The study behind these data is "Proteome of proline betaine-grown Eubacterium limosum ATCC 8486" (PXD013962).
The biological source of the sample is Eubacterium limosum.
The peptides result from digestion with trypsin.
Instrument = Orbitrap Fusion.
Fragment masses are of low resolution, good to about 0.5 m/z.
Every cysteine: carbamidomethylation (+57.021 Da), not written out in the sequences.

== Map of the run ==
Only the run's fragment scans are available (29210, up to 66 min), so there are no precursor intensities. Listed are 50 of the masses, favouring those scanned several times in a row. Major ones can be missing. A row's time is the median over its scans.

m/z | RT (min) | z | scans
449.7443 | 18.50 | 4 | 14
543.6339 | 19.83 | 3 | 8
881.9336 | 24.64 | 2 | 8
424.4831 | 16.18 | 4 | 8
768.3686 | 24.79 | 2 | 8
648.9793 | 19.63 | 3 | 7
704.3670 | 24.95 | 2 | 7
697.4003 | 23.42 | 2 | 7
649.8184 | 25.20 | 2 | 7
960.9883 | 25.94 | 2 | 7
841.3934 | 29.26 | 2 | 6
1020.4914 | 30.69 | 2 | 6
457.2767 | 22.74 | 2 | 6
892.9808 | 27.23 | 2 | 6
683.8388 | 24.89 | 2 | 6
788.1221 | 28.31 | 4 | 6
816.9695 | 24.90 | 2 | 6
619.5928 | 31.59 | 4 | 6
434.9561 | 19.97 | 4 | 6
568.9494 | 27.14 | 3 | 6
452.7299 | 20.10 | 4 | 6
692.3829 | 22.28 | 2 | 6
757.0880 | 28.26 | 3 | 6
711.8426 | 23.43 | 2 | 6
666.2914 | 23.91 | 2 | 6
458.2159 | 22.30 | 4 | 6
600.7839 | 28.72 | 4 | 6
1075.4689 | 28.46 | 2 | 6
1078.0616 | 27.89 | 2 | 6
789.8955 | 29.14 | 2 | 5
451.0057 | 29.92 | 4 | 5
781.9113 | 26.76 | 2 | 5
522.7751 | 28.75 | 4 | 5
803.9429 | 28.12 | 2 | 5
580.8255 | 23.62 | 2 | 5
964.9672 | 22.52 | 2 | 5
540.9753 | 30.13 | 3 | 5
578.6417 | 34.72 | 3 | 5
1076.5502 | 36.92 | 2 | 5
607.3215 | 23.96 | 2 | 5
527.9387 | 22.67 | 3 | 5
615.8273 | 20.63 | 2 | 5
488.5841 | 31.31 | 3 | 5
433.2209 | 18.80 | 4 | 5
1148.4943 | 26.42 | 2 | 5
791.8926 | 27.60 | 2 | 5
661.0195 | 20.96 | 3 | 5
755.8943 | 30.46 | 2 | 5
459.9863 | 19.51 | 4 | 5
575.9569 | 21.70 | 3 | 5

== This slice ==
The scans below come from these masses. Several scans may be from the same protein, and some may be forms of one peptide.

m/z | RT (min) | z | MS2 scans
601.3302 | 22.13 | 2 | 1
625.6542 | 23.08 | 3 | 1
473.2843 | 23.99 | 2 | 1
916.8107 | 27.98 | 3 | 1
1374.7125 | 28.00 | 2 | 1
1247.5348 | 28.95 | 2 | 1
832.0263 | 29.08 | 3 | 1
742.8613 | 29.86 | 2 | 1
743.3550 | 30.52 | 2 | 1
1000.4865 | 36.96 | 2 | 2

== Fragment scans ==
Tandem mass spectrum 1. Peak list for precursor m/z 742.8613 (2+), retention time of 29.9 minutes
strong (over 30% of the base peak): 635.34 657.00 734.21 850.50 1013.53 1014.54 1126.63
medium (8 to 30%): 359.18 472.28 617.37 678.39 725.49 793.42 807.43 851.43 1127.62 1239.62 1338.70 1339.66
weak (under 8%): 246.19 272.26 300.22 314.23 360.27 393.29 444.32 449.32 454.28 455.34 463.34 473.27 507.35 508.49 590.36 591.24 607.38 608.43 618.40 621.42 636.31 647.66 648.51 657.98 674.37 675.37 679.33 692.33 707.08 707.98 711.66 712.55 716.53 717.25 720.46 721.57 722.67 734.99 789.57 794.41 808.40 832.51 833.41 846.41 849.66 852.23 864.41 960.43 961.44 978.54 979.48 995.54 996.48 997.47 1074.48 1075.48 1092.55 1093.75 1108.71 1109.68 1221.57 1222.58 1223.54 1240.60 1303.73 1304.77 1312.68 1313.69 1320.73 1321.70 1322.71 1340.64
Fragment annotation: 246.19 = y2, 359.18 = b3, 360.27 = b3 M+1, 393.29 = y3, 444.32 = a4, 454.28 = b4-H2O, 455.34 = b4-H2O M+1, 472.28 = b4, 473.27 = b4 M+1, 507.35 = y4, 508.49 = y4 M+1, 607.38 = a5, 617.37 = b5-H2O, 618.40 = b5-H2O M+1, 621.42 = y5, 635.34 = b5, 636.31 = b5 M+1, 657.00 = y11^2, 674.37 = b6-H2O, 675.37 = b6-H2O M+1, 678.39 = y6, 679.33 = y6 M+1, 734.21 = precursor-H2O^2, 793.42 = y7, 794.41 = y7 M+1, 807.43 = b7, 808.40 = b7 M+1, 833.41 = y8-NH3, 846.41 = b8-H2O, 850.50 = y8, 851.43 = y8 M+1, 864.41 = b8, 978.54 = b9, 979.48 = b9 M+1, 995.54 = y9-H2O, 996.48 = y9-NH3, 997.47 = y9-NH3 M+1, 1013.53 = y9, 1014.54 = y9 M+1, 1092.55 = b10, 1126.63 = y10, 1127.62 = y10 M+1, 1222.58 = b11-NH3, 1223.54 = b11-NH3 M+1, 1239.62 = b11, 1240.60 = b11 M+1, 1312.68 = y11, 1320.73 = b12-H2O, 1321.70 = b12-NH3, 1322.71 = b12-NH3 M+1, 1338.70 = b12, 1339.66 = b12 M+1
Likeliest peptide: TAWLYGDGNNFVK
Posterior probability: 99%
From: dTDP-4-dehydrorhamnose reductase (B2M23_07215, A0AAC9QTI0)

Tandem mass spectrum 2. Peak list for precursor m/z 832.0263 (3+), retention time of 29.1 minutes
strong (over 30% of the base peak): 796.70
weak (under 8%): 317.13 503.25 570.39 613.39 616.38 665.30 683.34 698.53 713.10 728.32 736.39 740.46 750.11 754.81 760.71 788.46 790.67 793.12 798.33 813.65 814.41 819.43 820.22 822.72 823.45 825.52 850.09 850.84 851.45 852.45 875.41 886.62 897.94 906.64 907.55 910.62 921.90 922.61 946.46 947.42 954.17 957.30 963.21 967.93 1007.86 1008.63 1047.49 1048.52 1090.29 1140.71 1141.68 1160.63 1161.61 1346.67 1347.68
Fragment annotation: 683.34 = b6, 793.12 = y14^2, 796.70 = b7, 822.72 = b15^2, 850.09 = y15^2, 851.45 = y7, 852.45 = y7 M+1, 906.64 = y16^2, 963.21 = y17^2, 1047.49 = y9-NH3, 1048.52 = y9-NH3 M+1, 1160.63 = b21^2
Likeliest peptide: EEPDVIINCGAMTNVDGCETNR
Posterior probability: 90%
From: dTDP-4-dehydrorhamnose reductase (B2M23_07215, A0AAC9QTI0)

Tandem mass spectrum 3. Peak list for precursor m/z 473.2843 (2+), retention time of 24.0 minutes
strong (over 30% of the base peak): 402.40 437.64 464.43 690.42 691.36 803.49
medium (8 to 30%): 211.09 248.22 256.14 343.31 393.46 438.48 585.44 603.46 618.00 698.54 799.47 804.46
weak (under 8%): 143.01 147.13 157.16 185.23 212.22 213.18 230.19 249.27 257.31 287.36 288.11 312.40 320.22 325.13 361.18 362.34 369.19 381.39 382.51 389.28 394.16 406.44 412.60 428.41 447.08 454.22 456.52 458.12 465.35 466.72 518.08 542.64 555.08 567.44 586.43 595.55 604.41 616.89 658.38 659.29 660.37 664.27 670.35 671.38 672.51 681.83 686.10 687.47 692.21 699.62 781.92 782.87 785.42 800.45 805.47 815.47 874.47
Fragment annotation: 143.01 = b2, 230.19 = y2-H2O, 248.22 = y2, 256.14 = b3, 325.13 = b4-H2O, 343.31 = b4, 361.18 = y3, 362.34 = y3 M+1, 393.46 = y7-H2O^2, 402.40 = y7^2, 437.64 = y8^2, 454.22 = b5-H2O, 464.43 = precursor-H2O^2, 585.44 = b6, 603.46 = y5, 604.41 = y5 M+1, 690.42 = y6, 691.36 = y6 M+1, 698.54 = b7, 699.62 = b7 M+1, 799.47 = b8, 800.45 = b8 M+1, 803.49 = y7, 804.46 = y7 M+1
Likeliest peptide: AAISEIITK
Posterior probability: 99%
From: dTDP-4-dehydrorhamnose reductase (B2M23_07215, A0AAC9QTI0)

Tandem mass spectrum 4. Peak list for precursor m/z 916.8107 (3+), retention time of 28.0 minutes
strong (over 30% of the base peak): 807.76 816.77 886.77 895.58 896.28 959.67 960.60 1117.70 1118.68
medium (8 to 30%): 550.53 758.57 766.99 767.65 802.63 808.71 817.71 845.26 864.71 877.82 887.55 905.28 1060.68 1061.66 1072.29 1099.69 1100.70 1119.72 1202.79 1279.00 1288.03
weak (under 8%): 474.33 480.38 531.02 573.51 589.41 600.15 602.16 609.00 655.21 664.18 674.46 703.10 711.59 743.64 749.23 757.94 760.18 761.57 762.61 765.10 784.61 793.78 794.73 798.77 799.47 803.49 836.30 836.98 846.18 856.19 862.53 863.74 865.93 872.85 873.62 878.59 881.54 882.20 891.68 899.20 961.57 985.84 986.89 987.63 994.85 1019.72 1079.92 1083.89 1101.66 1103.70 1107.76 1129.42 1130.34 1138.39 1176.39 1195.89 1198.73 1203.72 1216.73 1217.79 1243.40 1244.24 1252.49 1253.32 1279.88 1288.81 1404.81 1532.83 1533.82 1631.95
Fragment annotation: 474.33 = y4, 573.51 = y5, 674.46 = y6, 703.10 = b13^2, 761.57 = y7, 762.61 = y7 M+1, 766.99 = b14^2, 807.76 = b15-H2O^2, 816.77 = b15^2, 845.26 = b16^2, 862.53 = y8, 886.77 = b17-H2O^2, 895.58 = b17^2, 959.67 = y9, 960.60 = y9 M+1, 987.63 = b9-NH3, 1060.68 = y10, 1061.66 = y10 M+1, 1099.69 = y11-H2O, 1100.70 = y11-H2O M+1, 1103.70 = b10, 1117.70 = y11, 1118.68 = y11 M+1, 1198.73 = y12-H2O, 1202.79 = b11, 1203.72 = b11 M+1, 1216.73 = y12, 1217.79 = y12 M+1, 1279.00 = b25-H2O^2, 1288.03 = b25^2, 1404.81 = b13, 1532.83 = b14, 1533.82 = b14 M+1, 1631.95 = b15
Likeliest peptide: LAENHPQLTVVSDQVGTPTSTVDLAR
Posterior probability: 99%
From: dTDP-4-dehydrorhamnose reductase (B2M23_07215, A0AAC9QTI0)

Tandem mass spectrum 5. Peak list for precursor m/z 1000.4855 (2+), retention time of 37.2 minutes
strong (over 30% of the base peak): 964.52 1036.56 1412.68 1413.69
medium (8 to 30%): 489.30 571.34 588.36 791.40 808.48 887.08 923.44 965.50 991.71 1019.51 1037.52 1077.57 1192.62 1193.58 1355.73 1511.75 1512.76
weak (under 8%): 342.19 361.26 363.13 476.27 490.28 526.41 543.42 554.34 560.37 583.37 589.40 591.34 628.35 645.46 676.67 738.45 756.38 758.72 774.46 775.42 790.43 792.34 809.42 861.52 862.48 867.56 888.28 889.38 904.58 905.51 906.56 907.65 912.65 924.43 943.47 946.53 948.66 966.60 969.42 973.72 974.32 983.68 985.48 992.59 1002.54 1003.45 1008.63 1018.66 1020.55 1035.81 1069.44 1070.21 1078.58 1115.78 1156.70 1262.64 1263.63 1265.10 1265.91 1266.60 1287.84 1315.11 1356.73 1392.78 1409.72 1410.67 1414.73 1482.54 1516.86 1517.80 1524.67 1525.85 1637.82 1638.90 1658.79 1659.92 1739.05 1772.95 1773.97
Fragment annotation: 342.19 = b3, 363.13 = y3, 476.27 = y4, 489.30 = b4, 490.28 = b4 M+1, 560.37 = a5, 571.34 = b5-NH3, 588.36 = b5, 589.40 = b5 M+1, 591.34 = y5, 628.35 = b6-NH3, 645.46 = b6, 738.45 = y6, 791.40 = b7-NH3, 792.34 = b7-NH3 M+1, 808.48 = b7, 809.42 = b7 M+1, 867.56 = y7, 887.08 = y15^2, 905.51 = b8-H2O, 923.44 = b8, 924.43 = b8 M+1, 964.52 = y8, 965.50 = y8 M+1, 991.71 = precursor-H2O^2, 1018.66 = b9-H2O, 1019.51 = b9-NH3, 1020.55 = b9-NH3 M+1, 1036.56 = b9, 1037.52 = b9 M+1, 1077.57 = y9, 1078.58 = y9 M+1, 1192.62 = y10, 1193.58 = y10 M+1, 1262.64 = b11, 1263.63 = b11 M+1, 1355.73 = y11, 1356.73 = y11 M+1, 1392.78 = b12-NH3, 1409.72 = b12, 1410.67 = b12 M+1, 1412.68 = y12, 1413.69 = y12 M+1, 1511.75 = y13, 1512.76 = y13 M+1, 1524.67 = b13, 1525.85 = b13 M+1, 1637.82 = b14, 1638.90 = b14 M+1, 1658.79 = y14, 1659.92 = y14 M+1, 1772.95 = y15, 1773.97 = y15 M+1
Likeliest peptide: NINFVGYDIPEFDITDK
Posterior probability: 99%
From: dTDP-4-dehydrorhamnose reductase (B2M23_07215, A0AAC9QTI0)

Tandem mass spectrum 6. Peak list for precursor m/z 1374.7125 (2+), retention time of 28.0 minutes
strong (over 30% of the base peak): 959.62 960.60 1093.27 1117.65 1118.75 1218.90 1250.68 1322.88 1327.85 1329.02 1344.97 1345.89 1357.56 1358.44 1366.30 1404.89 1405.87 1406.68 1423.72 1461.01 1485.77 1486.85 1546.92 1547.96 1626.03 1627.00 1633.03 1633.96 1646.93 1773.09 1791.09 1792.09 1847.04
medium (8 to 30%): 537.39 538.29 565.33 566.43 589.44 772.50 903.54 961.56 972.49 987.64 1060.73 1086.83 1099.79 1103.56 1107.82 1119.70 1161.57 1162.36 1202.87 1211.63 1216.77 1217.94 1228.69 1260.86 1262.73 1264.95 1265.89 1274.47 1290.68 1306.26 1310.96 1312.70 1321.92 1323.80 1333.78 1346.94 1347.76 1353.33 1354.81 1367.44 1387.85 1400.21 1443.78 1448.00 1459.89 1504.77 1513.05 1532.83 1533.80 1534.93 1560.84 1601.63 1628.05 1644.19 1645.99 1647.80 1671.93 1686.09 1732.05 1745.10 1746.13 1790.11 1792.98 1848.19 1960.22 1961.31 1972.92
The same neutral mass as scan 4, in a different charge state and at about the same time. Shared peaks include that scan's b10, b11, b13, b14, y9, y10, y11 and y12.
Fragment annotation: 537.39 = a5, 565.33 = b5, 772.50 = b7-H2O, 903.54 = b8, 959.62 = y9, 987.64 = b9-NH3, 1060.73 = y10, 1086.83 = b10-NH3, 1103.56 = b10, 1117.65 = y11, 1118.75 = y11 M+1, 1202.87 = b11, 1216.77 = y12, 1344.97 = y13, 1387.85 = b13-NH3, 1404.89 = b13, 1459.89 = y14, 1532.83 = b14, 1533.80 = b14 M+1, 1546.92 = y15, 1645.99 = y16, 1671.93 = b16-NH3, 1745.10 = y17, 1746.13 = y17 M+1, 1790.11 = b17, 1791.09 = b17 M+1
Likeliest peptide: LAENHPQLTVVSDQVGTPTSTVDLAR
Posterior probability: 99%
From: dTDP-4-dehydrorhamnose reductase (B2M23_07215, A0AAC9QTI0)

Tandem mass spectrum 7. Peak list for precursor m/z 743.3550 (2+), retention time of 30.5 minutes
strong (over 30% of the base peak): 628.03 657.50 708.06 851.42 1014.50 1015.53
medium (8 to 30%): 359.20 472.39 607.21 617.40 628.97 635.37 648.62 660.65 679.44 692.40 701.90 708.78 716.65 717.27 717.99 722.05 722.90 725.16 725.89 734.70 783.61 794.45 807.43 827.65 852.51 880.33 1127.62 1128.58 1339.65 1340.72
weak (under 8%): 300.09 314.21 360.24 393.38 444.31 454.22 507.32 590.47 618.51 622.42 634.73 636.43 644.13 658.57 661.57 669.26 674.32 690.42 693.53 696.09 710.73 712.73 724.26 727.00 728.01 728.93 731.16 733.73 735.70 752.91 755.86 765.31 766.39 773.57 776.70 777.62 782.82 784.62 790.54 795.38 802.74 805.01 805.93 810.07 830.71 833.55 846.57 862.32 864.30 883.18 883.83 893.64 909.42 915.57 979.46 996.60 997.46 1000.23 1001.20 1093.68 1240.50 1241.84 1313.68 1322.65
Relative to scan 1, the neutral mass is about 0.99 Da heavier. The peaks in common include that scan's b3, b4, b5, b7, y3 and y4.
Fragment annotation: 359.20 = b3, 360.24 = b3 M+1, 393.38 = y3, 444.31 = a4, 454.22 = b4-H2O, 472.39 = b4, 507.32 = y4, 617.40 = b5-H2O, 618.51 = b5-H2O M+1, 622.42 = y5, 635.37 = b5, 636.43 = b5 M+1, 657.50 = y11^2, 674.32 = b6-H2O, 679.44 = y6, 692.40 = b6, 693.53 = b6 M+1, 734.70 = precursor-H2O^2, 794.45 = y7, 795.38 = y7 M+1, 807.43 = b7, 851.42 = y8, 852.51 = y8 M+1, 979.46 = b9, 997.46 = y9-NH3, 1014.50 = y9, 1015.53 = y9 M+1, 1127.62 = y10, 1128.58 = y10 M+1, 1240.50 = b11, 1313.68 = y11, 1322.65 = b12-NH3, 1339.65 = b12, 1340.72 = b12 M+1
Likeliest peptide: TAWLYGDGN[Deamidated]NFVK
Posterior probability: 95%
From: dTDP-4-dehydrorhamnose reductase (B2M23_07215, A0AAC9QTI0)

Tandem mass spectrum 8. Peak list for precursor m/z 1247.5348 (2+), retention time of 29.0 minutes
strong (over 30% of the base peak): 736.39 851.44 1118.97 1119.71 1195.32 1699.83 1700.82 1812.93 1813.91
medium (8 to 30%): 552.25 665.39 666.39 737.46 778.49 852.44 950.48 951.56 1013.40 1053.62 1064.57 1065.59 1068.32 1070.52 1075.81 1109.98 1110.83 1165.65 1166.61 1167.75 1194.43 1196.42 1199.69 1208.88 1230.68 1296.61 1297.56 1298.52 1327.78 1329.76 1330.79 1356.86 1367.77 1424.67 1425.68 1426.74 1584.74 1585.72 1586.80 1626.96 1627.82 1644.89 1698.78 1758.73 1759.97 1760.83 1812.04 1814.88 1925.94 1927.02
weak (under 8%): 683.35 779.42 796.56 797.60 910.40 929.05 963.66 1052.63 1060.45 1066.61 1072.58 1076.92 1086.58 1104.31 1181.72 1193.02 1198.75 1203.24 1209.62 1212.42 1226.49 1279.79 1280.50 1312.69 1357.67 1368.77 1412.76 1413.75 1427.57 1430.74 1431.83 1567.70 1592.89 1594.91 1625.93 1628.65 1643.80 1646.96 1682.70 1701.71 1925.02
The same neutral mass as scan 2, at another charge and at about the same time. The peaks in common include scan 2's b6, b7 and y7.
Fragment annotation: 552.25 = b5-H2O, 665.39 = b6-H2O, 666.39 = b6-H2O M+1, 683.35 = b6, 736.39 = y6, 737.46 = y6 M+1, 778.49 = b7-H2O, 779.42 = b7-H2O M+1, 796.56 = b7, 851.44 = y7, 852.44 = y7 M+1, 950.48 = y8, 1052.63 = b9-H2O, 1053.62 = b9-NH3, 1064.57 = y9, 1065.59 = y9 M+1, 1070.52 = b9, 1118.97 = y20^2, 1165.65 = y10, 1181.72 = b11-NH3, 1198.75 = b11, 1296.61 = y11, 1312.69 = b12-NH3, 1329.76 = b12, 1367.77 = y12, 1368.77 = y12 M+1, 1412.76 = b13-H2O, 1424.67 = y13, 1430.74 = b13, 1567.70 = y14-NH3, 1584.74 = y14, 1625.93 = b15-H2O, 1643.80 = b15, 1698.78 = y15, 1758.73 = b16, 1925.02 = y17
Likeliest peptide: EEPDVIINCGAMTNVDGCETNR
Posterior probability: 99%
From: dTDP-4-dehydrorhamnose reductase (B2M23_07215, A0AAC9QTI0)

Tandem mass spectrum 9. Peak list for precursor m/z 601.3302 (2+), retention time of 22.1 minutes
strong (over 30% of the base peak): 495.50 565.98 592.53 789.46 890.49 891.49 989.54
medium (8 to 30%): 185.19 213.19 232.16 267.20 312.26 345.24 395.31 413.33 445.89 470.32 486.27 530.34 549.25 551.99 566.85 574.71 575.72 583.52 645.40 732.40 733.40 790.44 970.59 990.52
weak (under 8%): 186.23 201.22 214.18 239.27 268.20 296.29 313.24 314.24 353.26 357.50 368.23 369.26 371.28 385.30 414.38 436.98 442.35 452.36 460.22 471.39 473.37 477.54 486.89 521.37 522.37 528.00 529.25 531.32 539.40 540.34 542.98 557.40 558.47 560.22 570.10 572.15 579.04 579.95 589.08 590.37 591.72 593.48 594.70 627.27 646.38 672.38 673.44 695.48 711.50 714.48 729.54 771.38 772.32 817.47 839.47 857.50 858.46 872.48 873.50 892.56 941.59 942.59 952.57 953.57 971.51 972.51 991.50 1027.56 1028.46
Fragment annotation: 185.19 = a2, 213.19 = b2, 232.16 = y2, 312.26 = b3, 345.24 = y3, 385.30 = a4, 395.31 = b4-H2O, 413.33 = b4, 414.38 = b4 M+1, 442.35 = a5, 445.89 = y9^2, 452.36 = b5-H2O, 470.32 = b5, 471.39 = b5 M+1, 473.37 = y4, 486.27 = y10-H2O^2, 495.50 = y10^2, 530.34 = y5, 531.32 = y5 M+1, 539.40 = b6-H2O, 540.34 = b6-H2O M+1, 551.99 = y11^2, 557.40 = b6, 558.47 = b6 M+1, 592.53 = precursor-H2O^2, 645.40 = y6, 646.38 = y6 M+1, 672.38 = b7, 673.44 = b7 M+1, 729.54 = b8, 732.40 = y7, 733.40 = y7 M+1, 771.38 = y8-H2O, 772.32 = y8-H2O M+1, 789.46 = y8, 790.44 = y8 M+1, 857.50 = b9, 858.46 = b9 M+1, 872.48 = y9-H2O, 890.49 = y9, 891.49 = y9 M+1, 952.57 = b10-H2O, 970.59 = b10, 989.54 = y10, 990.52 = y10 M+1, 1027.56 = b11, 1028.46 = b11 M+1
Likeliest peptide: VLVTGSN[Deamidated]GQLGR
Posterior probability: 99%
From: dTDP-4-dehydrorhamnose reductase (B2M23_07215, A0AAC9QTI0)

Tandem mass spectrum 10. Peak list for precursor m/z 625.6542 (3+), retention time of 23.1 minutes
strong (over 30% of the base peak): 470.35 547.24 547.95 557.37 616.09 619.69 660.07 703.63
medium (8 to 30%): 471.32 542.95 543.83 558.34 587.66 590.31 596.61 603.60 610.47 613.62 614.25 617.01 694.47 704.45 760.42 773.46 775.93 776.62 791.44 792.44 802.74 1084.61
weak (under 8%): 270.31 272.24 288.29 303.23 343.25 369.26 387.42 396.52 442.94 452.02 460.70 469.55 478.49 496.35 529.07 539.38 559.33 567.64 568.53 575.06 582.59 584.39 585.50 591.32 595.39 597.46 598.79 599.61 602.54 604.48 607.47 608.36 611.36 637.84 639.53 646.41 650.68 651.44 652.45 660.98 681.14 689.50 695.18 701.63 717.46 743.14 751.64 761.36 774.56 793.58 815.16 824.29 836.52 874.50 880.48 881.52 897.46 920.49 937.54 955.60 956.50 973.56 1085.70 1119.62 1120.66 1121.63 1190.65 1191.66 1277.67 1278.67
Fragment annotation: 272.24 = y2, 470.35 = y4, 471.32 = y4 M+1, 539.38 = y5-H2O, 542.95 = b10^2, 557.37 = y5, 558.34 = y5 M+1, 603.60 = y11-H2O^2, 610.47 = y6-H2O, 619.69 = precursor-H2O^3, 660.07 = b12^2, 694.47 = b13-H2O^2, 703.63 = b13^2, 773.46 = y7-H2O, 791.44 = y7, 802.74 = b15^2, 920.49 = y8, 955.60 = b9, 956.50 = b9 M+1, 1084.61 = b10, 1085.70 = b10 M+1
Likeliest peptide: IDVKPVSSEEYASPTPR
Posterior probability: 99%
From: dTDP-4-dehydrorhamnose reductase (B2M23_07215, A0AAC9QTI0)

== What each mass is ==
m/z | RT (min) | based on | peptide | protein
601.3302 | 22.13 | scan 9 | VLVTGSN[Deamidated]GQLGR | dTDP-4-dehydrorhamnose reductase (A0AAC9QTI0)
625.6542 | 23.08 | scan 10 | IDVKPVSSEEYASPTPR | dTDP-4-dehydrorhamnose reductase (A0AAC9QTI0)
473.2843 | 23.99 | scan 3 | AAISEIITK | dTDP-4-dehydrorhamnose reductase (A0AAC9QTI0)
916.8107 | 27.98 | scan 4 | LAENHPQLTVVSDQVGTPTSTVDLAR | dTDP-4-dehydrorhamnose reductase (A0AAC9QTI0)
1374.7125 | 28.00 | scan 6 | LAENHPQLTVVSDQVGTPTSTVDLAR | dTDP-4-dehydrorhamnose reductase (A0AAC9QTI0)
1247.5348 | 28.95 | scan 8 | EEPDVIINCGAMTNVDGCETNR | dTDP-4-dehydrorhamnose reductase (A0AAC9QTI0)
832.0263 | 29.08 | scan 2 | EEPDVIINCGAMTNVDGCETNR | dTDP-4-dehydrorhamnose reductase (A0AAC9QTI0)
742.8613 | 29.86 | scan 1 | TAWLYGDGNNFVK | dTDP-4-dehydrorhamnose reductase (A0AAC9QTI0)
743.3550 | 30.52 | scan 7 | TAWLYGDGN[Deamidated]NFVK | dTDP-4-dehydrorhamnose reductase (A0AAC9QTI0)
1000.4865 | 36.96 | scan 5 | NINFVGYDIPEFDITDK | dTDP-4-dehydrorhamnose reductase (A0AAC9QTI0)

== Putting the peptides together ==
- Scans 1, 2, 3, 4, 5, 6, 7, 8, 9 and 10: 7 peptides of dTDP-4-dehydrorhamnose reductase (B2M23_07215, A0AAC9QTI0). These scans cover residues 3-14, 24-71, 154-166, 171-196 and 235-251 of its 287 residues.